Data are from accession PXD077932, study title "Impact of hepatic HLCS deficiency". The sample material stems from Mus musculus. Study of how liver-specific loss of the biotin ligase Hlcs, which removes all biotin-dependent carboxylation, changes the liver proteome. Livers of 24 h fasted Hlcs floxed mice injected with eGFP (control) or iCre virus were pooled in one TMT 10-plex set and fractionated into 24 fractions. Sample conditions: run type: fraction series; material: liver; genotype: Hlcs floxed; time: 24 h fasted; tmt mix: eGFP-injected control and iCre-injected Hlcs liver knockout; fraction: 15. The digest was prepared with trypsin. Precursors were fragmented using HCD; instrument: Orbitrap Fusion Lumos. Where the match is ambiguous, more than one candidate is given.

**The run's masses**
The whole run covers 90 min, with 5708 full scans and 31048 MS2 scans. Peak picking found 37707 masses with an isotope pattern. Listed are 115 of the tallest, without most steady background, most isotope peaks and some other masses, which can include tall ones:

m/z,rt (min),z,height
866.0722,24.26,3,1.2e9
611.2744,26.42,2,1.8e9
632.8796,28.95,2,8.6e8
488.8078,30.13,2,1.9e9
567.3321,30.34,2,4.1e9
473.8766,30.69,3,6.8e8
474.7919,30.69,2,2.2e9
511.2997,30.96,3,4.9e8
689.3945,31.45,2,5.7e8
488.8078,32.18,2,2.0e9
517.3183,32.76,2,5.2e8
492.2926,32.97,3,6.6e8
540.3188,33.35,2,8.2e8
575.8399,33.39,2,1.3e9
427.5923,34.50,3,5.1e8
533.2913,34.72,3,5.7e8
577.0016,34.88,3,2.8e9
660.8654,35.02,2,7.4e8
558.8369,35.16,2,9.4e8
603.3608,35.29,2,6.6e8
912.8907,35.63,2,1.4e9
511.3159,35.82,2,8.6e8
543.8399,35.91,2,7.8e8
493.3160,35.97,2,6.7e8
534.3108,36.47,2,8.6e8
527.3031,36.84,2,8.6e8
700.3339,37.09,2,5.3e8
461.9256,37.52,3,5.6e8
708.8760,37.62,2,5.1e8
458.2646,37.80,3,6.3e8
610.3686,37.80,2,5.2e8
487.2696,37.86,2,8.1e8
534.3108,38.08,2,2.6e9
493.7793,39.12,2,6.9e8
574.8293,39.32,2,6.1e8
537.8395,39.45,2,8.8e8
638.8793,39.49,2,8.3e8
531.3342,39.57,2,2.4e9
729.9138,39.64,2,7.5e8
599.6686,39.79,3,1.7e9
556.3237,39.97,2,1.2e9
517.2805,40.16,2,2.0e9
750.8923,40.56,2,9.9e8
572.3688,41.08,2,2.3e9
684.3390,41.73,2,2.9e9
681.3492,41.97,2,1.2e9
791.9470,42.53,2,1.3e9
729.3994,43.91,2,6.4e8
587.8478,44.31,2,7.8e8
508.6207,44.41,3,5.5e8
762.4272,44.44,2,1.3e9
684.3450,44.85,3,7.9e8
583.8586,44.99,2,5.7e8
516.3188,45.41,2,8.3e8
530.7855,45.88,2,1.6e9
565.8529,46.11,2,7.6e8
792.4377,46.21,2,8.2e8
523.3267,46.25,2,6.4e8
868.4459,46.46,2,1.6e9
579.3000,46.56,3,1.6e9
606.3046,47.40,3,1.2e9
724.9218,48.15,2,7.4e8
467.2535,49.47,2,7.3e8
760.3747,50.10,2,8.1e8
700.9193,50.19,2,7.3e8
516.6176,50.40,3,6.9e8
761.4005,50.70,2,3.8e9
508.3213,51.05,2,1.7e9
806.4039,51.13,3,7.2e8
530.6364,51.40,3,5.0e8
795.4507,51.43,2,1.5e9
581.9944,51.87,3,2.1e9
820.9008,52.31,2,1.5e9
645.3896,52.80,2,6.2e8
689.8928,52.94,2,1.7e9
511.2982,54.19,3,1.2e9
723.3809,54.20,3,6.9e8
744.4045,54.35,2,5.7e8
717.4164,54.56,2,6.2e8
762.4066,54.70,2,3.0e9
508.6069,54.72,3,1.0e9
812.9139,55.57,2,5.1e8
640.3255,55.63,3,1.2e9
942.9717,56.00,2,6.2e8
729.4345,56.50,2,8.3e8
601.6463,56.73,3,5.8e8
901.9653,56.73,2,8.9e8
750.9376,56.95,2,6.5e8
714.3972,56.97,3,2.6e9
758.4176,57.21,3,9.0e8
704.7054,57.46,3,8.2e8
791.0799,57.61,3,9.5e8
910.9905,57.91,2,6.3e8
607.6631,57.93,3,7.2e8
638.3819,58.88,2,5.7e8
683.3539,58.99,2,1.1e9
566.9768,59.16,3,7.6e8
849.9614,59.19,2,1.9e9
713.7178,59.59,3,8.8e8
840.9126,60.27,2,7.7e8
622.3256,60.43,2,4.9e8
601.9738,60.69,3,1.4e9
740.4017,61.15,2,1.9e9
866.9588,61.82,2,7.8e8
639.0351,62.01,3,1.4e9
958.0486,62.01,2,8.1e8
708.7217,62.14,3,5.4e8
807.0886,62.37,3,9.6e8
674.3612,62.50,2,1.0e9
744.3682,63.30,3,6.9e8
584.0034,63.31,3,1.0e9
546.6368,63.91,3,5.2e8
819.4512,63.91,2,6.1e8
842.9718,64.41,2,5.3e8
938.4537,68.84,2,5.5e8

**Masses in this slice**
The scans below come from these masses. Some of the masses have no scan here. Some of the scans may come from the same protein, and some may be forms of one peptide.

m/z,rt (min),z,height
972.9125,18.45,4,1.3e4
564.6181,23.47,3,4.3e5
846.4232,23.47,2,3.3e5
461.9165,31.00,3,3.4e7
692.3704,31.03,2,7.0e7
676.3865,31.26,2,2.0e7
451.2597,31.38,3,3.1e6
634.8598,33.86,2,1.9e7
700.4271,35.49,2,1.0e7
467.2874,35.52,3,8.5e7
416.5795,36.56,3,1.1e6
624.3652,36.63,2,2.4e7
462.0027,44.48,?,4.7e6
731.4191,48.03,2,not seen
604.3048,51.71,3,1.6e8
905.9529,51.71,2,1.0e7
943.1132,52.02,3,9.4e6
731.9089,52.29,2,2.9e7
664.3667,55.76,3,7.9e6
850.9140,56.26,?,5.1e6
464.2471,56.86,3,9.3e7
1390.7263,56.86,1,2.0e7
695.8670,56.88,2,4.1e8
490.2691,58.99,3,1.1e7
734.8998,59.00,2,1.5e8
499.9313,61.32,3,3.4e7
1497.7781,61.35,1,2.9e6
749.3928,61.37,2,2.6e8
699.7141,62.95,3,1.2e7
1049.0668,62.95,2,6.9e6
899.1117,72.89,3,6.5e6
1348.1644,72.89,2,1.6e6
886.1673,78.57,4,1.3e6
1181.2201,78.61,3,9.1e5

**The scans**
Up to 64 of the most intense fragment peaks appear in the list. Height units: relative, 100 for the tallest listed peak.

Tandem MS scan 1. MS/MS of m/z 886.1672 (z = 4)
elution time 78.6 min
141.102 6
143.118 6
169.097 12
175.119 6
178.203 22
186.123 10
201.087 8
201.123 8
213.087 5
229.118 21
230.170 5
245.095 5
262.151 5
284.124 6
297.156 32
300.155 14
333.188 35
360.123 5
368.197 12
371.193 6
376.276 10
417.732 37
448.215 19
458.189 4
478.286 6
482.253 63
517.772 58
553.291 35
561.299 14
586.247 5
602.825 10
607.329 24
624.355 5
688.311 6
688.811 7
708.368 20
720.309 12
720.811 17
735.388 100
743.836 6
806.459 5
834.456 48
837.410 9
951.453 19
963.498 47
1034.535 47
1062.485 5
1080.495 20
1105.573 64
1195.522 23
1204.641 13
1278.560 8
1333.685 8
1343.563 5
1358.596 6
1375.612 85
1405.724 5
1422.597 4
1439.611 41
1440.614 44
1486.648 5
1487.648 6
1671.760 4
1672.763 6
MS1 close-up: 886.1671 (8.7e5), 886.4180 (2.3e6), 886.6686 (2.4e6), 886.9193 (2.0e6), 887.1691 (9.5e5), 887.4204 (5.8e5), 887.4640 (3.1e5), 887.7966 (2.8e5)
Hits:
* (tmt)-FTEQVEAAVEALSSDPAQPM(ox)DENEFIDASR (99%)
Protein: Catenin alpha-1 (Ctnna1, P26231)
Peak identities: PA-CO internal (141.102) | PA internal (169.097) | y(1) (175.119) | EA internal (201.087) | LS internal (201.123) | DP internal (213.087) | VE internal (229.118) | cleaved tag (230.170) | PM(ox) internal (245.095) | y(2) (262.151) | DPA internal (284.124) | PAQ internal (297.156) | VEA internal (300.155) | y(3) (333.188) | PM(ox)D internal (360.123) | VEAA internal (371.193) | y(4) (448.215) | b(2) (478.286) | y(5) (561.299) | b(3) (607.329) | y(12)-CH4SO²⁺ (688.311) | y(12)-CH4SO²⁺+i (688.811) | y(6) (708.368) | y(12)²⁺ (720.309) | y(12)²⁺+i (720.811) | b(4) (735.388) | a(5) (806.459) | b(5) (834.456) | y(7) (837.410) | y(8) (951.453) | b(6) (963.498) | b(7) (1034.535) | y(9)-H2O (1062.485) | y(9) (1080.495) | b(8) (1105.573) | y(10) (1195.522) | b(9) (1204.641) | y(11)-CH4SO (1278.560) | b(10) (1333.685) | y(12)-CH4SO (1375.612) | y(12) (1439.611) | y(12)+i (1440.614) | y(15)-CH4SO (1671.760) | y(15)-CH4SO+i (1672.763)

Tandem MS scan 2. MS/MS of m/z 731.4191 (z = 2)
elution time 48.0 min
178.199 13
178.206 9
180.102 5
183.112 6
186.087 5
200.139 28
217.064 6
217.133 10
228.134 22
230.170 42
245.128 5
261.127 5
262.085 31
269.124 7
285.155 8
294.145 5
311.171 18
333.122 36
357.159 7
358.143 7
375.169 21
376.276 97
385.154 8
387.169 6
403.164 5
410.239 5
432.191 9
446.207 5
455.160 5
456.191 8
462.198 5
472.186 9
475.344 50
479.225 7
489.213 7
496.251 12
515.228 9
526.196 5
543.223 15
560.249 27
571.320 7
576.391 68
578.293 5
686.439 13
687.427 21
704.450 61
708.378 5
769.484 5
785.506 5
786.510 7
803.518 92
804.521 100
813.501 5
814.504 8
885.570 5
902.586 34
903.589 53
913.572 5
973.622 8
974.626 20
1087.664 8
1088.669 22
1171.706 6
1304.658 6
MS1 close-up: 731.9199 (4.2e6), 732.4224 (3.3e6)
Hits:
* NLM(ox)NAVVQTVK(tmt) (99%)
Protein: Catenin alpha-1 (Ctnna1, P26231) (or a close relative)
Peak identities: NA internal (186.087) | a(2) (200.139) | b(2) (228.134) | cleaved tag (230.170) | LM(ox) internal (261.127) | M(ox)N internal (262.085) | NAV internal (285.155) | b(3)-CH4SO (311.171) | M(ox)NA internal (333.122) | b(3)-H2O (357.159) | b(3)-NH3 (358.143) | b(3) (375.169) | y(1) (376.276) | M(ox)NAV internal (432.191) | LM(ox)NA internal (446.207) | b(4)-NH3 (472.186) | y(2) (475.344) | b(4) (489.213) | b(5)-CH4SO (496.251) | b(5)-NH3 (543.223) | b(5) (560.249) | y(3) (576.391) | y(4)-H2O (686.439) | y(4)-NH3 (687.427) | y(4) (704.450) | y(5)-H2O (785.506) | y(5) (803.518) | y(6) (902.586) | y(7) (973.622) | y(8) (1087.664)

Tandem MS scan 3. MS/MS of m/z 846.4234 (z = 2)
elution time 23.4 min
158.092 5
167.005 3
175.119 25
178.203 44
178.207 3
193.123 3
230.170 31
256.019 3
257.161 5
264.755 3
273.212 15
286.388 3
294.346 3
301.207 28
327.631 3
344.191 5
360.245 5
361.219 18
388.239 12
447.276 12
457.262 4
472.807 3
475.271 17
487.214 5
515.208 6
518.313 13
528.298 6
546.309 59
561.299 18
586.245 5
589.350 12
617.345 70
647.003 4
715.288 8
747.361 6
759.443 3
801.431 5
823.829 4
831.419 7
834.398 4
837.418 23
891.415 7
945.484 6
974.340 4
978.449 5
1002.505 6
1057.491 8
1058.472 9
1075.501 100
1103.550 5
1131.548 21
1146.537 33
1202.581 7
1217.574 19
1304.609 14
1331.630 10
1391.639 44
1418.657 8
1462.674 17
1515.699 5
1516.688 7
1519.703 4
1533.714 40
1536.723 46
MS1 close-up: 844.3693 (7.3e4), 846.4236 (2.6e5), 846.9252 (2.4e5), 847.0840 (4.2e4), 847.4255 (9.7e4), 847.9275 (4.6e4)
Hits:
* (tmt)-ASSAAPSGSGEAESVR (99%)
Protein: Pantothenate kinase 2, mitochondrial (Pank2, Q7M753)
Peak identities: y(1)-NH3 (158.092) | y(1) (175.119) | cleaved tag (230.170) | y(2)-NH3 (257.161) | a(1) (273.212) | b(1) (301.207) | y(3)-NH3 (344.191) | a(2) (360.245) | y(3) (361.219) | b(2) (388.239) | a(3) (447.276) | b(3)-H2O (457.262) | b(3) (475.271) | PSGSGE internal (515.208) | a(4) (518.313) | b(4)-H2O (528.298) | b(4) (546.309) | y(5) (561.299) | a(5) (589.350) | b(5) (617.345) | y(7) (747.361) | b(7) (801.431) | y(8) (834.398) | prec-H2O²⁺ (837.418) | y(9) (891.415) | b(9) (945.484) | y(10) (978.449) | b(10) (1002.505) | y(11)-H2O (1057.491) | y(11)-NH3 (1058.472) | y(11) (1075.501) | a(11) (1103.550) | b(11) (1131.548) | y(12) (1146.537) | b(12) (1202.581) | y(13) (1217.574) | y(14) (1304.609) | b(13) (1331.630) | y(15) (1391.639) | b(14) (1418.657)

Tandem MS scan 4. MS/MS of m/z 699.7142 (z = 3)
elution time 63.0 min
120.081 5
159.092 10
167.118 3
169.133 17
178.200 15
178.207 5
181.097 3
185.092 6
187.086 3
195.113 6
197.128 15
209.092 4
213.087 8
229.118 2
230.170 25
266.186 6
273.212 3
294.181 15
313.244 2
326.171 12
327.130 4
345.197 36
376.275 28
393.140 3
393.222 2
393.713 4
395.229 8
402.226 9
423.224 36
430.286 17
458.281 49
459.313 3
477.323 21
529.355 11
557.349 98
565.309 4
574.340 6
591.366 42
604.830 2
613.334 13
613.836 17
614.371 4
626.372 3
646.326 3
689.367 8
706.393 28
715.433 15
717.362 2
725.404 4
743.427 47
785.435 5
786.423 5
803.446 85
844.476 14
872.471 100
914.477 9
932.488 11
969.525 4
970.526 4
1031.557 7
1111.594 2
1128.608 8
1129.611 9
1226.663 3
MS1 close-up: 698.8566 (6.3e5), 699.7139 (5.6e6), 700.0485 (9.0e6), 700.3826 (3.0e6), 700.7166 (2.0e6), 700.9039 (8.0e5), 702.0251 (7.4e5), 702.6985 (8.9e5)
Hits:
* (tmt)-DIVWEPPVEPDNTK(tmt) (99%)
Protein: Inter alpha-trypsin inhibitor, heavy chain 4 (Itih4, A6X935)
Peak identities: immonium W (159.092) | PP-CO internal (167.118) | PV-CO internal (169.133) | PD-CO internal (185.092) | PP internal (195.113) | PV internal (197.128) | PD internal (213.087) | VE internal (229.118) | cleaved tag (230.170) | PPV internal (294.181) | PVE internal (326.171) | PDN internal (327.130) | b(1) (345.197) | y(1) (376.275) | y(5)-H2O²⁺ (393.222) | y(5)-NH3²⁺ (393.713) | y(5)²⁺ (402.226) | EPPV internal (423.224) | a(2) (430.286) | b(2) (458.281) | y(2)-H2O (459.313) | y(2) (477.323) | a(3) (529.355) | b(3) (557.349) | y(3)-NH3 (574.340) | y(3) (591.366) | y(9)²⁺ (613.334) | y(9)²⁺+i (613.836) | y(4)-NH3 (689.367) | y(4) (706.393) | a(4) (715.433) | b(4) (743.427) | y(5)-H2O (785.435) | y(5)-NH3 (786.423) | y(5) (803.446) | a(5) (844.476) | b(5) (872.471) | y(6)-H2O (914.477) | y(6) (932.488) | b(6) (969.525) | b(6)+i (970.526) | y(7) (1031.557) | y(8) (1128.608) | y(8)+i (1129.611)

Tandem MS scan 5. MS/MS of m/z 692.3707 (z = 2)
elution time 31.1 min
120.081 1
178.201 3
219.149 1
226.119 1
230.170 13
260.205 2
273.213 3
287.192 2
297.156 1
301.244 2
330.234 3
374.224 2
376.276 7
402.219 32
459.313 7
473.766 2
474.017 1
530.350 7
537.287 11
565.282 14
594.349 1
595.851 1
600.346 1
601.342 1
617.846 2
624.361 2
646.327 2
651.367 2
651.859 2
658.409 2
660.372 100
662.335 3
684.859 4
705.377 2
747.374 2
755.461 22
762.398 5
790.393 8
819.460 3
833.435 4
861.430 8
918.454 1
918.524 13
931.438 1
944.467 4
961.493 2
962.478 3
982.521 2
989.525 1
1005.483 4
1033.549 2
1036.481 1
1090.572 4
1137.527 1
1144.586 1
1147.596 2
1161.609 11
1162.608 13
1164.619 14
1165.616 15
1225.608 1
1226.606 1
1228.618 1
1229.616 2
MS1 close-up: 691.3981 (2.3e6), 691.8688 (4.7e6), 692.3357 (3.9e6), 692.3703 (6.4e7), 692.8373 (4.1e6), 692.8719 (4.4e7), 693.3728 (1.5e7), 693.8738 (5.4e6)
Hits:
* (tmt)-GDYPQAM(ox)K(tmt) (99%)
Protein: Stress-induced-phosphoprotein 1 (Stip1, Q60864)
Peak identities: cleaved tag (230.170) | b(1) (287.192) | PQA internal (297.156) | a(2) (374.224) | y(1) (376.276) | b(2) (402.219) | y(2)-CH4SO (459.313) | y(3)-CH4SO (530.350) | a(3) (537.287) | b(3) (565.282) | y(3) (594.349) | y(4)-CH4SO (658.409) | prec-CH4SO²⁺ (660.372) | b(4) (662.335) | y(4)-NH3 (705.377) | y(5)-CH4SO (755.461) | a(5) (762.398) | b(5) (790.393) | y(5) (819.460) | a(6) (833.435) | b(6) (861.430) | y(6)-CH4SO (918.524) | b(7)-CH4SO (944.467) | y(6) (982.521) | y(7)-CH4SO (1033.549)

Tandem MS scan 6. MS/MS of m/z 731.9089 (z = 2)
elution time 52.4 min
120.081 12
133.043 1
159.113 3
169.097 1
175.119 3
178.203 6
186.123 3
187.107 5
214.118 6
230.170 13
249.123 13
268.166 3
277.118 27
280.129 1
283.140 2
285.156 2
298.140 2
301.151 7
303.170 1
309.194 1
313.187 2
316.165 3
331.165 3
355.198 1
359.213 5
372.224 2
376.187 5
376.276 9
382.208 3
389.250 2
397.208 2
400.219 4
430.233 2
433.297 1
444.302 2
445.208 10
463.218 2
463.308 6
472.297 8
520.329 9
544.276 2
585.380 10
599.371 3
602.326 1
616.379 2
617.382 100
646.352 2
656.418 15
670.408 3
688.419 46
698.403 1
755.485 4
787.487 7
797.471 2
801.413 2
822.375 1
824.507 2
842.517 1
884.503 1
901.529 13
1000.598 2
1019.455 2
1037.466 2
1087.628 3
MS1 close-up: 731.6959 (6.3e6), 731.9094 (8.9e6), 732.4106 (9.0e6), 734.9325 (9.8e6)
Hits:
* FEVSVNVAPGSK(tmt) (99%)
Protein: Inter alpha-trypsin inhibitor, heavy chain 4 (Itih4, A6X935)
Peak identities: immonium F (120.081) | VS-CO internal (159.113) | AP internal (169.097) | VN-CO internal (186.123) | VS internal (187.107) | VN internal (214.118) | cleaved tag (230.170) | a(2) (249.123) | VAP internal (268.166) | b(2) (277.118) | SVN-H2O internal (283.140) | NVA internal (285.156) | SVN internal (301.151) | VNV internal (313.187) | b(3) (376.187) | y(1) (376.276) | NVAP internal (382.208) | VSVN internal (400.219) | b(4)-H2O (445.208) | b(4) (463.218) | y(2) (463.308) | y(3) (520.329) | b(5)-H2O (544.276) | y(4)-H2O (599.371) | y(4) (617.382) | y(5)-H2O (670.408) | y(5) (688.419) | y(6) (787.487) | y(7)-NH3 (884.503) | y(7) (901.529) | y(8) (1000.598) | y(9) (1087.628)

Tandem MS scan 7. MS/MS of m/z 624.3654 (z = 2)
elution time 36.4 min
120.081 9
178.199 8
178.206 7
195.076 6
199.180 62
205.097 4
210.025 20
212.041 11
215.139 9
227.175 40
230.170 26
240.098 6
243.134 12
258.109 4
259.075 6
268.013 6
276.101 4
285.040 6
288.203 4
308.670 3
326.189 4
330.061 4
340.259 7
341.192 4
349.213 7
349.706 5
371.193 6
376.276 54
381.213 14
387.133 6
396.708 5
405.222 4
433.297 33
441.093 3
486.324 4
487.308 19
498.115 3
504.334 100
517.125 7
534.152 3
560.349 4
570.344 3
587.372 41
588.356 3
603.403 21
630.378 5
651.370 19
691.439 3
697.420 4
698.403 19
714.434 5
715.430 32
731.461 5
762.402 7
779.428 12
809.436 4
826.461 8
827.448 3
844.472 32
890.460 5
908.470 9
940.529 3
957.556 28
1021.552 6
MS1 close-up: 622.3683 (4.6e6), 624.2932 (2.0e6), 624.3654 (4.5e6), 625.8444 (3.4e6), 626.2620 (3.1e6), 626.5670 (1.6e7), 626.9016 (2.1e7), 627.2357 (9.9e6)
Hits:
* LILEQM(ox)QK(tmt) (99%)
Protein: Stress-induced-phosphoprotein 1 (Stip1, Q60864)
Peak identities: a(2) (199.180) | LE-CO internal (215.139) | b(2) (227.175) | cleaved tag (230.170) | EQ-H2O internal (240.098) | LE internal (243.134) | EQ internal (258.109) | QM(ox) internal (276.101) | b(3) (340.259) | LEQ internal (371.193) | y(1) (376.276) | y(2)-H2O (486.324) | y(2)-NH3 (487.308) | y(2) (504.334) | y(3)-CH4SO (587.372) | y(3) (651.370) | y(4)-CH4SO (715.430) | y(4)-NH3 (762.402) | y(4) (779.428) | y(5)-CH4SO (844.472) | y(5)-H2O (890.460) | y(5) (908.470) | y(6)-CH4SO (957.556) | y(6) (1021.552)

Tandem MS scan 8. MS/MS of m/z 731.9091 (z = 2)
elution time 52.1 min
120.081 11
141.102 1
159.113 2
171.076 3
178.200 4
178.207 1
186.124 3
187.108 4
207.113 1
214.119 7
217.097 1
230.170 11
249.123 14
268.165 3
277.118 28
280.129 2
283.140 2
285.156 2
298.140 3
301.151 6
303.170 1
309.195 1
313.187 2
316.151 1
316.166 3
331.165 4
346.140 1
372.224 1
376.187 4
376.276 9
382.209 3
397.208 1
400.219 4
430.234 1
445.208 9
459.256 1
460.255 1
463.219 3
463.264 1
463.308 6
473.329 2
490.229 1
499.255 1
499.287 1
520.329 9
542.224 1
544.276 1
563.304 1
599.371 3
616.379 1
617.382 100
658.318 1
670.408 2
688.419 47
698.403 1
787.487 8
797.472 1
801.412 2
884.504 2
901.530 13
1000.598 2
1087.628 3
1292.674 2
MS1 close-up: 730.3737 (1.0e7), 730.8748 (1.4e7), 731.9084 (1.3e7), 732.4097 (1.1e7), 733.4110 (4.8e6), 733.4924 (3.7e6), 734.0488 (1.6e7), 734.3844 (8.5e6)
The same precursor as scan 6 and at about the same time. The peaks in common include that scan's y(2), y(3), y(4), y(5), y(6), y(7), y(8) and y(9).
Hits:
* FEVSVNVAPGSK(tmt) (99%)
Protein: Inter alpha-trypsin inhibitor, heavy chain 4 (Itih4, A6X935)
Peak identities: immonium F (120.081) | VS-CO internal (159.113) | VN-CO internal (186.124) | VS internal (187.108) | VN internal (214.119) | cleaved tag (230.170) | a(2) (249.123) | VAP internal (268.165) | b(2) (277.118) | SVN-H2O internal (283.140) | NVA internal (285.156) | EVS-H2O internal (298.140) | SVN internal (301.151) | VNV internal (313.187) | EVS internal (316.151) | b(3) (376.187) | y(1) (376.276) | NVAP internal (382.209) | VSVN internal (400.219) | b(4)-H2O (445.208) | b(4) (463.219) | y(2) (463.308) | y(3) (520.329) | b(5)-H2O (544.276) | y(4)-H2O (599.371) | y(4) (617.382) | b(6)-H2O (658.318) | y(5)-H2O (670.408) | y(5) (688.419) | y(6) (787.487) | y(7)-NH3 (884.504) | y(7) (901.530) | y(8) (1000.598) | y(9) (1087.628)

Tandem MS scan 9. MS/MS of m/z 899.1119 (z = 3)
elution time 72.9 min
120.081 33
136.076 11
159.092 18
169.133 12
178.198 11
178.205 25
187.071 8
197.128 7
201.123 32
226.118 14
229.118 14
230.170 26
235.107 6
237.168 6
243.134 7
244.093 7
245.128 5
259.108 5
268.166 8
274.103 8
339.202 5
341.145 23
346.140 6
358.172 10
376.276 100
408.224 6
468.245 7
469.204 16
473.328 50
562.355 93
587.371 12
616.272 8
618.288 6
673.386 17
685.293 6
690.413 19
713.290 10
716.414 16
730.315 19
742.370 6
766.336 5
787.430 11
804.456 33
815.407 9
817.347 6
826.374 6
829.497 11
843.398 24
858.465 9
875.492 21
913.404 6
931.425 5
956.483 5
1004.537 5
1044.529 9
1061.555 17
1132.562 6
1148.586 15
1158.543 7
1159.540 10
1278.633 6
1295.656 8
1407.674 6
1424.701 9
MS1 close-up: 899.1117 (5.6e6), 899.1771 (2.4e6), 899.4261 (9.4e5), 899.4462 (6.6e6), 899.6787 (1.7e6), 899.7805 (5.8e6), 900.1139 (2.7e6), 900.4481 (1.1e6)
Hits:
* DLSPQDQFNLIEFSGEANQWK(tmt) (99%)
Protein: Inter alpha-trypsin inhibitor, heavy chain 4 (Itih4, A6X935)
Peak identities: immonium F (120.081) | immonium W (159.092) | GE internal (187.071) | a(2) (201.123) | PQ internal (226.118) | b(2) (229.118) | cleaved tag (230.170) | FS internal (235.107) | IE internal (243.134) | QD internal (244.093) | SGE internal (274.103) | PQD internal (341.145) | y(1) (376.276) | PQDQ internal (469.204) | y(2) (562.355) | PQDQF internal (616.272) | y(3)-NH3 (673.386) | y(3) (690.413) | PQDQFN internal (730.315) | b(7)-H2O (766.336) | y(4)-NH3 (787.430) | y(4) (804.456) | y(5)-NH3 (858.465) | y(5) (875.492) | b(8)-H2O (913.404) | y(6) (1004.537) | y(7)-NH3 (1044.529) | y(7) (1061.555) | y(8) (1148.586) | b(10) (1158.543) | b(10)+i (1159.540) | y(9)-NH3 (1278.633) | y(9) (1295.656) | y(10)-NH3 (1407.674) | y(10) (1424.701)

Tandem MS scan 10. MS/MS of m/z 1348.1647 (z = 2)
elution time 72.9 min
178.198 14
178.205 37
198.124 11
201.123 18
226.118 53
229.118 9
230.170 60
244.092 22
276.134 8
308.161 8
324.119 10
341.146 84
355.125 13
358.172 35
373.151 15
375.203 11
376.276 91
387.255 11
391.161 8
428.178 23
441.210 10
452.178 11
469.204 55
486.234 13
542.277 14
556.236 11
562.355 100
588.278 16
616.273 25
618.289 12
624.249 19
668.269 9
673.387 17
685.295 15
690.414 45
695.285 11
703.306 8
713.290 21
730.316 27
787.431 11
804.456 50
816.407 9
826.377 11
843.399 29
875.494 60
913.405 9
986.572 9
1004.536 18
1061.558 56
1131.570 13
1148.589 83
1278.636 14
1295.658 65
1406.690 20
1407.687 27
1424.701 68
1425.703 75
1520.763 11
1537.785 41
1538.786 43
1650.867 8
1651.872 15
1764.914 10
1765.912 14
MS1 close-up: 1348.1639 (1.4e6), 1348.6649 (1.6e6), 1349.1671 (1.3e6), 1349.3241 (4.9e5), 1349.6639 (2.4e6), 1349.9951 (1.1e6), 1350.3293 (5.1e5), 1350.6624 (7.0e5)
Same neutral mass as scan 9, at another charge and at about the same time. Recurring here: that scan's y(3), y(4), y(5), y(6), y(7), y(8), y(9) and y(10).
Hits:
* DLSPQDQFNLIEFSGEANQWK(tmt) (99%)
Protein: Inter alpha-trypsin inhibitor, heavy chain 4 (Itih4, A6X935)
Peak identities: PQ-CO internal (198.124) | a(2) (201.123) | PQ internal (226.118) | b(2) (229.118) | cleaved tag (230.170) | QD internal (244.092) | QF internal (276.134) | PQD internal (341.146) | FNL internal (375.203) | y(1) (376.276) | DQF internal (391.161) | SPQD internal (428.178) | PQDQ internal (469.204) | y(2) (562.355) | PQDQF internal (616.273) | y(3)-NH3 (673.387) | y(3) (690.414) | PQDQFN internal (730.316) | y(4)-NH3 (787.431) | y(4) (804.456) | y(5) (875.494) | b(8)-H2O (913.405) | y(6) (1004.536) | y(7) (1061.558) | y(8)-NH3 (1131.570) | y(8) (1148.589) | y(9)-NH3 (1278.636) | y(9) (1295.658) | y(10)-H2O (1406.690) | y(10)-NH3 (1407.687) | y(10) (1424.701) | y(10)+i (1425.703) | y(11)-NH3 (1520.763) | y(11) (1537.785) | y(11)+i (1538.786) | y(12) (1650.867) | y(12)+i (1651.872) | y(13) (1764.914) | y(13)+i (1765.912)

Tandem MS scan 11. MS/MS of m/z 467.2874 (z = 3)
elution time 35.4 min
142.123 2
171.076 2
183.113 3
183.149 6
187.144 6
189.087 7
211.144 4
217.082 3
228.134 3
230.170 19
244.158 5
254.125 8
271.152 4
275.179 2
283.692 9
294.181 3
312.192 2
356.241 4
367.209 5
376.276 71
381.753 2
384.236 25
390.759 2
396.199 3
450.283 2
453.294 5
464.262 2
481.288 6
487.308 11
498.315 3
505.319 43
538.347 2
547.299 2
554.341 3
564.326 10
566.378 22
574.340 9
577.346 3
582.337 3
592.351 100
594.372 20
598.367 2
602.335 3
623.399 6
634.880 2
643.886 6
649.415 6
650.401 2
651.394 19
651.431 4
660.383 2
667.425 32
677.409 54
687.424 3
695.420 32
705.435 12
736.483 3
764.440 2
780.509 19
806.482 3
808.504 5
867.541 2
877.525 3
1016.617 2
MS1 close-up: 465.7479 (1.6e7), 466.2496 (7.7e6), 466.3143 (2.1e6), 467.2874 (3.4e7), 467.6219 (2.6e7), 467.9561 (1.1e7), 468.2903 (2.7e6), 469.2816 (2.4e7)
Hits:
* LNRPLTLSEK(tmt) (99%)
Protein: Aconitate hydratase, mitochondrial (Aco2, Q99KI0)
Peak identities: PL-CO internal (183.149) | SE-CO internal (189.087) | PL internal (211.144) | SE internal (217.082) | b(2) (228.134) | cleaved tag (230.170) | y(2)-H2O²⁺ (244.158) | NR internal (271.152) | PLT-H2O internal (294.181) | PLT internal (312.192) | a(3) (356.241) | b(3)-NH3 (367.209) | y(1) (376.276) | b(3) (384.236) | a(4) (453.294) | b(4)-NH3 (464.262) | b(4) (481.288) | y(2)-H2O (487.308) | y(2) (505.319) | a(5) (566.378) | y(3)-H2O (574.340) | b(5)-NH3 (577.346) | y(3) (592.351) | b(5) (594.372) | y(9)-H2O²⁺ (634.880) | y(9)²⁺ (643.886) | a(6) (667.425) | b(6)-H2O (677.409) | y(4)-H2O (687.424) | b(6) (695.420) | y(4) (705.435) | a(7) (780.509) | y(5) (806.482) | b(7) (808.504) | b(8)-H2O (877.525) | y(7) (1016.617)

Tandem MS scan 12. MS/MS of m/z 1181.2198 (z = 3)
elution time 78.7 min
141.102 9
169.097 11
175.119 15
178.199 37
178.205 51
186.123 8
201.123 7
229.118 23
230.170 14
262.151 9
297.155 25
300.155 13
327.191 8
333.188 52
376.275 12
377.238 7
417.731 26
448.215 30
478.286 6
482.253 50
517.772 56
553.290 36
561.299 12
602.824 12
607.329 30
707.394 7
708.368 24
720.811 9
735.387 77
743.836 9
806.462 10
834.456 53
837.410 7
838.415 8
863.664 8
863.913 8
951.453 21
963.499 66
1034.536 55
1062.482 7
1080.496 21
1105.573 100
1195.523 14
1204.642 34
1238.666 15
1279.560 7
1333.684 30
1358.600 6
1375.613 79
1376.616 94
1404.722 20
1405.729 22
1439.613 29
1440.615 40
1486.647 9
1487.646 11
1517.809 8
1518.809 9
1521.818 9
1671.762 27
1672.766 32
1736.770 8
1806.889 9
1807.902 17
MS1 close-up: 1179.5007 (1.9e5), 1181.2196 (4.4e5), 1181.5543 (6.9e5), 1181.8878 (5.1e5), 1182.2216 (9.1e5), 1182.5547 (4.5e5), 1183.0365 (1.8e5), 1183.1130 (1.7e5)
Same neutral mass as scan 1, at another charge and at about the same time. The peaks in common include scan 1's y(4), y(5), y(6), y(7), y(8), y(9), y(10) and y(12).
Hits:
* (tmt)-FTEQVEAAVEALSSDPAQPM(ox)DENEFIDASR (99%)
Protein: Catenin alpha-1 (Ctnna1, P26231)
Peak identities: PA-CO internal (141.102) | PA internal (169.097) | y(1) (175.119) | LS internal (201.123) | VE internal (229.118) | cleaved tag (230.170) | y(2) (262.151) | PAQ internal (297.155) | VEA internal (300.155) | y(3) (333.188) | b(1) (377.238) | y(4) (448.215) | b(2) (478.286) | y(5) (561.299) | b(3) (607.329) | a(4) (707.394) | y(6) (708.368) | b(4) (735.387) | a(5) (806.462) | b(5) (834.456) | y(7) (837.410) | y(7)+i (838.415) | y(8) (951.453) | b(6) (963.499) | b(7) (1034.536) | y(9)-H2O (1062.482) | y(9) (1080.496) | b(8) (1105.573) | y(10) (1195.523) | b(9) (1204.642) | b(10) (1333.684) | y(12)-CH4SO (1375.613) | y(12)-CH4SO+i (1376.616) | b(11) (1404.722) | b(11)+i (1405.729) | y(12) (1439.613) | y(12)+i (1440.615) | b(12) (1517.809) | b(12)+i (1518.809) | y(15)-CH4SO (1671.762) | y(15)-CH4SO+i (1672.766) | b(15) (1806.889) | b(15)+i (1807.902)

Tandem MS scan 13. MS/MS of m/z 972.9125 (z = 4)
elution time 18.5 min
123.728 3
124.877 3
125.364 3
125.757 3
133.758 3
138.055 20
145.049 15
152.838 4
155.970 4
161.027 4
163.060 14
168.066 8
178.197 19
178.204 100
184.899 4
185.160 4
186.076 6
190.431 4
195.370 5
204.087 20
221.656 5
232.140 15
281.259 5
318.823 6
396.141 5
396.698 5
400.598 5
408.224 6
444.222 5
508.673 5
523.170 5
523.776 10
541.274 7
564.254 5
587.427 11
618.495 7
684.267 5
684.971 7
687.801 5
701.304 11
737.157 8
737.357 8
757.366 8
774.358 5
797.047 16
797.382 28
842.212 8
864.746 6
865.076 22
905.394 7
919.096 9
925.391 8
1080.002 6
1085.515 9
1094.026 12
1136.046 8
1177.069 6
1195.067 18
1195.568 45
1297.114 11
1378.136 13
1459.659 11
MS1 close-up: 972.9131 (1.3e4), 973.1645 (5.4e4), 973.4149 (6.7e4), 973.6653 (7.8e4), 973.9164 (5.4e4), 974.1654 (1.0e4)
Hits:
* (tmt)-K(tmt)PC(cam)N(HexNAc2Hex8)TSDSHC(cam)PPDGR (90%)
Protein: Pantetheinase (Vnn1, Q9Z0K8)
Peak identities: ox HexNAc fragment (138.055) | ox HexNAc-2H2O (168.066) | ox HexNAc-H2O (186.076) | ox HexNAc (204.087) | y(2) (232.140) | y(4) (444.222) | y(5) (541.274) | b(1) (587.427) | y(6) (701.304) | Y1³⁺ (797.047) | Y1³⁺+i (797.382) | Y2³⁺ (864.746) | y(8) (925.391) | Y1²⁺ (1195.067) | Y1²⁺+i (1195.568)

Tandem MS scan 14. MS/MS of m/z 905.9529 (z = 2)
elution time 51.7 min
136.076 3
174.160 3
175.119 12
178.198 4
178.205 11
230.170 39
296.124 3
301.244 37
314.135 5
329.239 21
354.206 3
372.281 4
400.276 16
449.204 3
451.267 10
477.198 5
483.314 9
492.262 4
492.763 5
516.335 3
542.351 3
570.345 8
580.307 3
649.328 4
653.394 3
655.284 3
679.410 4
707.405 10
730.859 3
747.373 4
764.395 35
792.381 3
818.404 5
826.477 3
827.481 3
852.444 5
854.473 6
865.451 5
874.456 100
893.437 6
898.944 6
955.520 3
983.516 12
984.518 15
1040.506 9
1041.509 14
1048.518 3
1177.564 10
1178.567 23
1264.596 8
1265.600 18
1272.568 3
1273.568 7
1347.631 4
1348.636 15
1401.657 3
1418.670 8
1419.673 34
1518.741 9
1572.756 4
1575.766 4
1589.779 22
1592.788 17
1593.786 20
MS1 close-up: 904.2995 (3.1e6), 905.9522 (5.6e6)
Hits:
* (tmt)-VAM(ox)SHFEPSEYIR (99%)
Protein: Aconitate hydratase, mitochondrial (Aco2, Q99KI0)
Peak identities: immonium Y (136.076) | y(1) (175.119) | cleaved tag (230.170) | EPS-H2O internal (296.124) | a(1) (301.244) | EPS internal (314.135) | b(1) (329.239) | a(2) (372.281) | b(2) (400.276) | y(3) (451.267) | PSEY internal (477.198) | b(3)-CH4SO (483.314) | b(4)-CH4SO (570.345) | y(4) (580.307) | y(5)-H2O (649.328) | b(5)-CH4SO (707.405) | y(6)-NH3 (747.373) | y(6) (764.395) | b(6)-CH4SO (854.473) | y(7) (893.437) | b(7)-CH4SO (983.516) | b(7)-CH4SO+i (984.518) | y(8) (1040.506) | y(9) (1177.564) | y(10) (1264.596) | y(11)-CH4SO (1347.631) | y(12)-CH4SO (1418.670)

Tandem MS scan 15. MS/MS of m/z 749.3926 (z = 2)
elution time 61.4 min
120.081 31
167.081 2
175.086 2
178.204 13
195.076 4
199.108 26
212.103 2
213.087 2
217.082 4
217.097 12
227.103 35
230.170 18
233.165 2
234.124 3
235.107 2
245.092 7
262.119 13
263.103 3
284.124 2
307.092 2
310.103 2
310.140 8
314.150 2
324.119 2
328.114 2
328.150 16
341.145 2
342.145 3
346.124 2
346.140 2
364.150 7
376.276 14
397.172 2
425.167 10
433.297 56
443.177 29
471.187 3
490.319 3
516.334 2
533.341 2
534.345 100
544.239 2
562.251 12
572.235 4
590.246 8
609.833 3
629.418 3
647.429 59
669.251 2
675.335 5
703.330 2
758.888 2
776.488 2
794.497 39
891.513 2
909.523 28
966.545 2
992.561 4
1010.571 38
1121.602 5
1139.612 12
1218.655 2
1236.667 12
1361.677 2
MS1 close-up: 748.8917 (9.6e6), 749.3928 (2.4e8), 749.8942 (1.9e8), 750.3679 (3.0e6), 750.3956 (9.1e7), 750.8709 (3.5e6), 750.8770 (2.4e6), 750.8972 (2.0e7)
Hits:
* FNPETDFLTGK(tmt) (99%)
Protein: Aconitate hydratase, mitochondrial (Aco2, Q99KI0)
Peak identities: immonium F (120.081) | PE-CO internal (199.108) | NP internal (212.103) | TD internal (217.082) | PE internal (227.103) | cleaved tag (230.170) | a(2) (234.124) | DF-CO internal (235.107) | b(2)-NH3 (245.092) | b(2) (262.119) | DF internal (263.103) | PET-H2O internal (310.140) | ETD-H2O internal (328.114) | PET internal (328.150) | NPE internal (341.145) | b(3)-NH3 (342.145) | ETD internal (346.124) | TDF-H2O internal (346.140) | TDF internal (364.150) | y(1) (376.276) | y(2) (433.297) | PETD internal (443.177) | b(4)-NH3 (471.187) | y(3)-H2O (516.334) | y(3) (534.345) | b(5)-NH3 (572.235) | PETDF internal (590.246) | y(9)-H2O²⁺ (609.833) | y(4)-H2O (629.418) | y(4) (647.429) | PETDFL internal (703.330) | y(5)-H2O (776.488) | y(5) (794.497) | y(6)-H2O (891.513) | y(6) (909.523) | y(7)-H2O (992.561) | y(7) (1010.571) | y(8)-H2O (1121.602) | y(8) (1139.612) | y(9)-H2O (1218.655) | y(9) (1236.667)

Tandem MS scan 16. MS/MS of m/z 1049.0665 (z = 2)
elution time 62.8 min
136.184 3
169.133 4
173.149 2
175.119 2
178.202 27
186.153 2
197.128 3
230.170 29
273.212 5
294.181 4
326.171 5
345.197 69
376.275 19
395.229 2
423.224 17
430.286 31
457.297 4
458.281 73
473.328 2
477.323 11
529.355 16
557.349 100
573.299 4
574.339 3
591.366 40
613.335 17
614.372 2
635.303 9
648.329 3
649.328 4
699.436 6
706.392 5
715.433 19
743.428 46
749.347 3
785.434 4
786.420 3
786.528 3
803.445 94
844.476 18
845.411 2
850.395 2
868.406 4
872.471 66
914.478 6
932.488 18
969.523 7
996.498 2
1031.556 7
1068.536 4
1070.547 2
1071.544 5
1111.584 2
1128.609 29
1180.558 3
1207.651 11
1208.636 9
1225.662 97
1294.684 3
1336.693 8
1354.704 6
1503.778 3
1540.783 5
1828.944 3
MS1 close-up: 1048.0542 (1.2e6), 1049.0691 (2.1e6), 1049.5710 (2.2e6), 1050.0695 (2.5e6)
Same neutral mass as scan 4, at another charge and at about the same time. Shared peaks include that scan's y(2), y(3), y(4), y(5), y(6), y(7), y(8) and y(9)²⁺.
Hits:
* (tmt)-DIVWEPPVEPDNTK(tmt) (99%)
Protein: Inter alpha-trypsin inhibitor, heavy chain 4 (Itih4, A6X935)
Peak identities: PV-CO internal (169.133) | PV internal (197.128) | cleaved tag (230.170) | PPV internal (294.181) | PVE internal (326.171) | b(1) (345.197) | y(1) (376.275) | EPPV internal (423.224) | a(2) (430.286) | b(2) (458.281) | y(2) (477.323) | a(3) (529.355) | b(3) (557.349) | y(3)-NH3 (574.339) | y(3) (591.366) | y(9)²⁺ (613.335) | PPVEPD internal (635.303) | y(4) (706.392) | a(4) (715.433) | b(4) (743.428) | y(5)-H2O (785.434) | y(5)-NH3 (786.420) | y(5) (803.445) | a(5) (844.476) | b(5) (872.471) | y(6)-H2O (914.478) | y(6) (932.488) | b(6) (969.523) | y(7) (1031.556) | y(8)-NH3 (1111.584) | y(8) (1128.609) | y(9)-H2O (1207.651) | y(9)-NH3 (1208.636) | y(9) (1225.662) | b(9) (1294.684) | y(10)-H2O (1336.693) | y(10) (1354.704) | y(11) (1540.783)

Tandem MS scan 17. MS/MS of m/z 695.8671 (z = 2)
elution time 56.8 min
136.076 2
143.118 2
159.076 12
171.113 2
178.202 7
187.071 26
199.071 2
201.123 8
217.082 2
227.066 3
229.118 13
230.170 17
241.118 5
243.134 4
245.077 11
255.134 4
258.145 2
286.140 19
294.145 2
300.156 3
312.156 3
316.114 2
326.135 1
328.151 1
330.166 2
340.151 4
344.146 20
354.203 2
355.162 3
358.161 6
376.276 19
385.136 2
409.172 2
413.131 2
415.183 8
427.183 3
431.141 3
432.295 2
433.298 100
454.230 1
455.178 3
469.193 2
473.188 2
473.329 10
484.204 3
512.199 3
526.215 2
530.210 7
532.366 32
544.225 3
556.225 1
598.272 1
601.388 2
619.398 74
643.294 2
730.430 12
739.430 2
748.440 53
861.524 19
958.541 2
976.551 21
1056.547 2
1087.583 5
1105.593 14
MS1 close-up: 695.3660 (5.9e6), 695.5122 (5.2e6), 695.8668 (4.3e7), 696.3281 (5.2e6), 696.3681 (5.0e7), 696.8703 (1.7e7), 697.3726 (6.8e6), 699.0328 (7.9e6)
Hits:
* DAVEDLESVGK(tmt) (99%)
Protein: Dermcidin (DCD, P81605, Homo sapiens), a common contaminant
Peak identities: AV-CO internal (143.118) | a(2) (159.076) | AV internal (171.113) | b(2) (187.071) | ES-H2O internal (199.071) | VE-CO internal (201.123) | ES internal (217.082) | ED-H2O internal (227.066) | VE internal (229.118) | cleaved tag (230.170) | LE internal (243.134) | ED internal (245.077) | a(3) (258.145) | b(3) (286.140) | AVE internal (300.156) | LES-H2O internal (312.156) | VED-H2O internal (326.135) | LES internal (330.166) | EDL-H2O internal (340.151) | VED internal (344.146) | EDL internal (358.161) | y(1) (376.276) | b(4) (415.183) | y(2) (433.298) | b(5)-H2O (512.199) | b(5) (530.210) | y(3) (532.366) | y(4)-H2O (601.388) | y(4) (619.398) | b(6) (643.294) | y(5)-H2O (730.430) | y(5) (748.440) | y(6) (861.524) | y(7)-H2O (958.541) | y(7) (976.551) | y(8)-H2O (1087.583) | y(8) (1105.593)

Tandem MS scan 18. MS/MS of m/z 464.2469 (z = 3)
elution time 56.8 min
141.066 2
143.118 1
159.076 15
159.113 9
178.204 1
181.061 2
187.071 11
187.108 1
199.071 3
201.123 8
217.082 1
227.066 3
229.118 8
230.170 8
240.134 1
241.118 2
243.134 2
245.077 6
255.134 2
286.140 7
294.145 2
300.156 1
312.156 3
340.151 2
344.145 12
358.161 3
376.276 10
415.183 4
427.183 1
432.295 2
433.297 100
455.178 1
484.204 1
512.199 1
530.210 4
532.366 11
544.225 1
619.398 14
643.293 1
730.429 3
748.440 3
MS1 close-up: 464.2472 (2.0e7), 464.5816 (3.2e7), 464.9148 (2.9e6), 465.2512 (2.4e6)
Same neutral mass as scan 17, at another charge and at about the same time. The peaks in common include scan 17's b(4), b(5), b(6), y(1), y(2), y(3), y(4) and y(5).
Hits:
* DAVEDLESVGK(tmt) (99%)
Protein: Dermcidin (DCD, P81605, Homo sapiens), a common contaminant
Peak identities: a(2) (159.076) | SV-CO internal (159.113) | b(2) (187.071) | SV internal (187.108) | ES-H2O internal (199.071) | VE-CO internal (201.123) | ES internal (217.082) | ED-H2O internal (227.066) | VE internal (229.118) | cleaved tag (230.170) | LE internal (243.134) | ED internal (245.077) | b(3) (286.140) | AVE internal (300.156) | EDL-H2O internal (340.151) | VED internal (344.145) | EDL internal (358.161) | y(1) (376.276) | b(4) (415.183) | y(2) (433.297) | b(5)-H2O (512.199) | b(5) (530.210) | y(3) (532.366) | y(4) (619.398) | b(6) (643.293) | y(5)-H2O (730.429) | y(5) (748.440)

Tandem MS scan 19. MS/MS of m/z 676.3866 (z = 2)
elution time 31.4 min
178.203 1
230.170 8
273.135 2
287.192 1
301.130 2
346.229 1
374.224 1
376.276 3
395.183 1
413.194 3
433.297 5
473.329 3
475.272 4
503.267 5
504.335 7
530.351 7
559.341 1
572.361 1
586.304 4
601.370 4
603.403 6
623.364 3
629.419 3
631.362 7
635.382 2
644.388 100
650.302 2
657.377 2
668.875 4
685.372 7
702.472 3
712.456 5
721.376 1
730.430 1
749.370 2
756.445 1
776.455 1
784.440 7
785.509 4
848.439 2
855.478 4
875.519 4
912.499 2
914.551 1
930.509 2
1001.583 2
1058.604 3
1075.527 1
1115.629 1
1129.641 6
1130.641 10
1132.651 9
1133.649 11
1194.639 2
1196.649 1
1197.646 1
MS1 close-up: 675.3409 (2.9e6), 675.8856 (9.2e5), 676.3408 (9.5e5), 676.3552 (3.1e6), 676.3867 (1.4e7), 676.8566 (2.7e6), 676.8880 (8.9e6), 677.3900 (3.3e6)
Hits:
* (tmt)-GSEM(ox)VVAGK(tmt) (90%)
Protein: Inter alpha-trypsin inhibitor, heavy chain 4 (Itih4, A6X935)
Peak identities: cleaved tag (230.170) | b(1) (287.192) | a(2) (346.229) | b(2) (374.224) | y(1) (376.276) | y(2) (433.297) | a(3) (475.272) | b(3) (503.267) | y(3) (504.335) | b(4)-CH4SO (586.304) | y(4) (603.403) | prec-CH4SO²⁺ (644.388) | b(4) (650.302) | b(5)-CH4SO (685.372) | y(5) (702.472) | a(5) (721.376) | b(5) (749.370) | b(6)-CH4SO (784.440) | y(6)-CH4SO (785.509) | b(6) (848.439) | b(7)-CH4SO (855.478) | b(8)-CH4SO (912.499) | y(7)-CH4SO (914.551) | y(8)-CH4SO (1001.583)

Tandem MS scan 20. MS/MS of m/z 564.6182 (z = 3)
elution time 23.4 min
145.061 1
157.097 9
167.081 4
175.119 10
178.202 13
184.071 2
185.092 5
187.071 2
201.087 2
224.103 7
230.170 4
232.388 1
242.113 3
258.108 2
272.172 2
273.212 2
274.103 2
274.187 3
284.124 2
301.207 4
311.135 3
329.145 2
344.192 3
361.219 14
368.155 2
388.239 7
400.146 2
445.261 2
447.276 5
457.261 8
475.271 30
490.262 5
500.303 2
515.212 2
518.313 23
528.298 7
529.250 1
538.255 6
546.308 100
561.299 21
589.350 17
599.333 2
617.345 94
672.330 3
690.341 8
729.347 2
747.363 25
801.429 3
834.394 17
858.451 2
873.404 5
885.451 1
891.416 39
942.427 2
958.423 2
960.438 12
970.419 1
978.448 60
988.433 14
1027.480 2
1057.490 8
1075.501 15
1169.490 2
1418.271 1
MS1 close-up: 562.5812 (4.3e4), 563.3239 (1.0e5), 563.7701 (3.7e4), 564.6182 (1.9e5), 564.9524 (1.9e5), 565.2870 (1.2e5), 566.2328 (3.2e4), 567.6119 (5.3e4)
Same neutral mass as scan 3, in a different charge state and at about the same time. The peaks in common include scan 3's y(1), y(3), y(5), y(7), y(8), y(9), y(10) and y(11).
Hits:
* (tmt)-ASSAAPSGSGEAESVR (99%)
Protein: Pantothenate kinase 2, mitochondrial (Pank2, Q7M753)
Peak identities: SG internal (145.061) | PS-CO internal (157.097) | PS-H2O internal (167.081) | y(1) (175.119) | PS internal (185.092) | GE internal (187.071) | EA internal (201.087) | PSG-H2O internal (224.103) | cleaved tag (230.170) | PSG internal (242.113) | GEA internal (258.108) | a(1) (273.212) | SGE internal (274.103) | y(2) (274.187) | b(1) (301.207) | PSGS internal (329.145) | y(3)-NH3 (344.192) | y(3) (361.219) | b(2) (388.239) | a(3) (447.276) | b(3)-H2O (457.261) | b(3) (475.271) | y(4) (490.262) | PSGSGE internal (515.212) | a(4) (518.313) | b(4)-H2O (528.298) | y(11)-H2O²⁺ (529.250) | y(11)²⁺ (538.255) | b(4) (546.308) | y(5) (561.299) | a(5) (589.350) | b(5)-H2O (599.333) | b(5) (617.345) | y(6)-H2O (672.330) | y(6) (690.341) | y(7)-H2O (729.347) | y(7) (747.363) | b(7) (801.429) | y(8) (834.394) | b(8) (858.451) | y(9)-H2O (873.404) | y(9) (891.416) | y(10)-H2O (960.438) | y(10) (978.448) | y(11)-H2O (1057.490) | y(11) (1075.501)

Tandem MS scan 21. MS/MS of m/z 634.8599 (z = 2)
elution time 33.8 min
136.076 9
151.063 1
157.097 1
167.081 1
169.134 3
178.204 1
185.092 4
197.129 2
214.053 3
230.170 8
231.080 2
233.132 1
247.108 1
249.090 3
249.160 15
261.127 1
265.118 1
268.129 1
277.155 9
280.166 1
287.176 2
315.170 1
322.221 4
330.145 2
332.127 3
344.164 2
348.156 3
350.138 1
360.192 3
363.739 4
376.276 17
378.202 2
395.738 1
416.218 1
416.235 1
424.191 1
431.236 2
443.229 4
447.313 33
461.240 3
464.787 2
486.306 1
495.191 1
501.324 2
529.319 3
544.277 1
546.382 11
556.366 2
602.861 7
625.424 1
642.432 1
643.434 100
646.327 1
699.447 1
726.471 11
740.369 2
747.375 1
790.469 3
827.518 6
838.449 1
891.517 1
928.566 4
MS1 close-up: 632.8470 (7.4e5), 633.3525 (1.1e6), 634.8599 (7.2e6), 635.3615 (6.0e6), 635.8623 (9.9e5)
Hits:
* LYTTM(ox)PVAK(tmt) (99%)
Protein: Eukaryotic translation initiation factor 3 subunit L (Eif3l, Q8QZY1)
Peak identities: immonium Y (136.076) | PV-CO internal (169.134) | PV internal (197.129) | cleaved tag (230.170) | TM(ox)-H2O internal (231.080) | YT-H2O internal (247.108) | TM(ox) internal (249.090) | a(2) (249.160) | YT internal (265.118) | b(2) (277.155) | y(4)²⁺ (322.221) | TTM(ox)-H2O internal (332.127) | M(ox)PV internal (344.164) | TTM(ox) internal (350.138) | b(3)-H2O (360.192) | y(5)-CH4SO²⁺ (363.739) | y(1) (376.276) | b(3) (378.202) | y(5)²⁺ (395.738) | y(2) (447.313) | b(4)-H2O (461.240) | y(3) (546.382) | prec-CH4SO²⁺ (602.861) | y(4)-H2O (625.424) | y(4) (643.434) | y(5)-CH4SO (726.471) | y(5) (790.469) | y(6)-CH4SO (827.518) | y(6) (891.517) | y(7)-CH4SO (928.566)

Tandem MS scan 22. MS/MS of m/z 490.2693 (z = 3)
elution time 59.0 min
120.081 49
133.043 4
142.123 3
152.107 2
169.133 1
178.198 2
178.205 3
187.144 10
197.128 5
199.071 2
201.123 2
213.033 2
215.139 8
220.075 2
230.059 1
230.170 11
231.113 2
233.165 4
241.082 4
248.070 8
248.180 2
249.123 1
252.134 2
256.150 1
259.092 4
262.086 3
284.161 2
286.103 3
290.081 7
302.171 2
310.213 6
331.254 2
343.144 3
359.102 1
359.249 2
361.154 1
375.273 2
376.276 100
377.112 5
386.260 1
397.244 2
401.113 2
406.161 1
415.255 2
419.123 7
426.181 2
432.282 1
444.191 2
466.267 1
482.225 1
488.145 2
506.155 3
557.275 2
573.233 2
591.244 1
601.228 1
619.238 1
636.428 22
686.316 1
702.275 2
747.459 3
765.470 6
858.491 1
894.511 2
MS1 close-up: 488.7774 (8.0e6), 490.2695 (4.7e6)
Hits:
* LTLSC(cam)EEFIK(tmt) (99%)
Protein: Persulfide dioxygenase ETHE1, mitochondrial (Ethe1, Q9DCM0)
Peak identities: immonium F (120.081) | immonium C(cam) (133.043) | a(2) (187.144) | b(2)-H2O (197.128) | LS internal (201.123) | b(2) (215.139) | SC(cam)-CO internal (220.075) | SC(cam)-H2O internal (230.059) | cleaved tag (230.170) | EE-H2O internal (241.082) | SC(cam) internal (248.070) | EE internal (259.092) | C(cam)E-CO internal (262.086) | TLS-H2O internal (284.161) | C(cam)E internal (290.081) | TLS internal (302.171) | b(3)-H2O (310.213) | LSC(cam)-H2O internal (343.144) | SC(cam)E-H2O internal (359.102) | y(1)-NH3 (359.249) | LSC(cam) internal (361.154) | y(1) (376.276) | SC(cam)E internal (377.112) | b(4)-H2O (397.244) | C(cam)EE-H2O internal (401.113) | EEF internal (406.161) | b(4) (415.255) | C(cam)EE internal (419.123) | SC(cam)EE internal (506.155) | b(5)-H2O (557.275) | y(3) (636.428) | b(6)-H2O (686.316) | y(4)-H2O (747.459) | y(4) (765.470) | y(5) (894.511)

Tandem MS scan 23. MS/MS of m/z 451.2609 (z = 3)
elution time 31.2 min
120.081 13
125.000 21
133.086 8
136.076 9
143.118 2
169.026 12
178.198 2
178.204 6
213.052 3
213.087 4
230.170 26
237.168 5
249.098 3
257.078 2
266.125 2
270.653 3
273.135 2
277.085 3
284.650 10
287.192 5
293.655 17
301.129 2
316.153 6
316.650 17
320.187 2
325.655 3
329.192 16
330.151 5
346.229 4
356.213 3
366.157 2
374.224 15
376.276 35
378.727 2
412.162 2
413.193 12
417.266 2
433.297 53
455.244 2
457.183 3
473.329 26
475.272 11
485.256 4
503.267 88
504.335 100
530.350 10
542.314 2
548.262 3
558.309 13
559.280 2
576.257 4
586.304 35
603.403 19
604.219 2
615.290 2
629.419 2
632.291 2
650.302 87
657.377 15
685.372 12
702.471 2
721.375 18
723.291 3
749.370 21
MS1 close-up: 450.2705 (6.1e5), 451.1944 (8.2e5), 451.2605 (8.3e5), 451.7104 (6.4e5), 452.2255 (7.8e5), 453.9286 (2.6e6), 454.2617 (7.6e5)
Same neutral mass as scan 19, in a different charge state and at about the same time. Recurring here: scan 19's b(3), b(4), b(5), y(1), y(2), y(3), y(4) and y(5).
Hits:
* (tmt)-GSEM(ox)VVAGK(tmt) (99%)
Protein: Inter alpha-trypsin inhibitor, heavy chain 4 (Itih4, A6X935)
Peak identities: cleaved tag (230.170) | EM(ox) internal (277.085) | b(1) (287.192) | a(2) (346.229) | b(2)-H2O (356.213) | b(2) (374.224) | y(1) (376.276) | y(2) (433.297) | a(3) (475.272) | b(3)-H2O (485.256) | b(3) (503.267) | y(3) (504.335) | b(4)-CH4SO (586.304) | y(4) (603.403) | b(4)-H2O (632.291) | b(4) (650.302) | b(5)-CH4SO (685.372) | y(5) (702.471) | a(5) (721.375) | b(5) (749.370)

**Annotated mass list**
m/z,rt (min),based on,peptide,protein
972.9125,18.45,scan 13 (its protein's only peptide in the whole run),(tmt)-K(tmt)PC(cam)N(HexNAc2Hex8)TSDSHC(cam)PPDGR,Vnn1 (rests on one peptide)
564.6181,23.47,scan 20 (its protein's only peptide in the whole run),(tmt)-ASSAAPSGSGEAESVR,Pank2 (rests on one peptide)
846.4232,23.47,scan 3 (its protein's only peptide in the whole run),(tmt)-ASSAAPSGSGEAESVR,Pank2 (rests on one peptide)
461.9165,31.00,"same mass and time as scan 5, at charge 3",(tmt)-GDYPQAM(ox)K(tmt),Stip1
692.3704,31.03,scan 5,(tmt)-GDYPQAM(ox)K(tmt),Stip1
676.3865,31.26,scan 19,(tmt)-GSEM(ox)VVAGK(tmt),Itih4
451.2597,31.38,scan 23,(tmt)-GSEM(ox)VVAGK(tmt),Itih4
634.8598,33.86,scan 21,LYTTM(ox)PVAK(tmt),Eif3l
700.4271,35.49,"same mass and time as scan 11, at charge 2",LNRPLTLSEK(tmt),Aco2
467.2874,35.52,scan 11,LNRPLTLSEK(tmt),Aco2
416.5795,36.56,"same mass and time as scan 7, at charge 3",LILEQM(ox)QK(tmt),Stip1
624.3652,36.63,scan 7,LILEQM(ox)QK(tmt),Stip1
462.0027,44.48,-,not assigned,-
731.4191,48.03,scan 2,NLM(ox)NAVVQTVK(tmt),Ctnna1 (or a close relative)
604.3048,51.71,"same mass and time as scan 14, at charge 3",(tmt)-VAM(ox)SHFEPSEYIR,Aco2
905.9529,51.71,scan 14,(tmt)-VAM(ox)SHFEPSEYIR,Aco2
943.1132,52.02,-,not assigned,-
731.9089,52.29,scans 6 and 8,FEVSVNVAPGSK(tmt),Itih4
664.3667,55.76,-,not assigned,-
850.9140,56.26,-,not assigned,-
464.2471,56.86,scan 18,DAVEDLESVGK(tmt),"DCD of Homo sapiens, a contaminant"
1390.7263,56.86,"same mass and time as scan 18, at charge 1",DAVEDLESVGK(tmt),"DCD of Homo sapiens, a contaminant"
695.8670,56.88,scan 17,DAVEDLESVGK(tmt),"DCD of Homo sapiens, a contaminant"
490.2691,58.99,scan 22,LTLSC(cam)EEFIK(tmt),Ethe1
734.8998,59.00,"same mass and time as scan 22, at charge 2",LTLSC(cam)EEFIK(tmt),Ethe1
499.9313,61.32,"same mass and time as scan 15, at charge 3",FNPETDFLTGK(tmt),Aco2
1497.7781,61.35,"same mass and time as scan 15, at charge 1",FNPETDFLTGK(tmt),Aco2
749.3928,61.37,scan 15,FNPETDFLTGK(tmt),Aco2
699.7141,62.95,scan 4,(tmt)-DIVWEPPVEPDNTK(tmt),Itih4
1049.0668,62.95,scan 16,(tmt)-DIVWEPPVEPDNTK(tmt),Itih4
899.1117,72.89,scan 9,DLSPQDQFNLIEFSGEANQWK(tmt),Itih4
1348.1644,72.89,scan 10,DLSPQDQFNLIEFSGEANQWK(tmt),Itih4
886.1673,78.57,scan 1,(tmt)-FTEQVEAAVEALSSDPAQPM(ox)DENEFIDASR,Ctnna1
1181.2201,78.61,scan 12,(tmt)-FTEQVEAAVEALSSDPAQPM(ox)DENEFIDASR,Ctnna1

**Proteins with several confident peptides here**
- Scans 1, 2 and 12: 2 peptides of Catenin alpha-1 (Ctnna1, P26231). These scans cover residues 587-616 and 824-834 of its 906 residues. 1 of the peptides could also come from a close relative.
- Scans 4, 6, 8, 9, 10, 16, 19 and 23: 4 peptides of Inter alpha-trypsin inhibitor, heavy chain 4 (Itih4, A6X935). These scans cover residues 128-139, 303-323, 488-496 and 893-906 of its 942 residues.
- Scans 5 and 7: 2 peptides of Stress-induced-phosphoprotein 1 (Stip1, Q60864). These scans cover residues 374-381 and 506-513 of its 543 residues.
- Scans 11, 14 and 15: 3 peptides of Aconitate hydratase, mitochondrial (Aco2, Q99KI0). These scans cover residues 32-44, 59-68 and 507-517 of its 780 residues.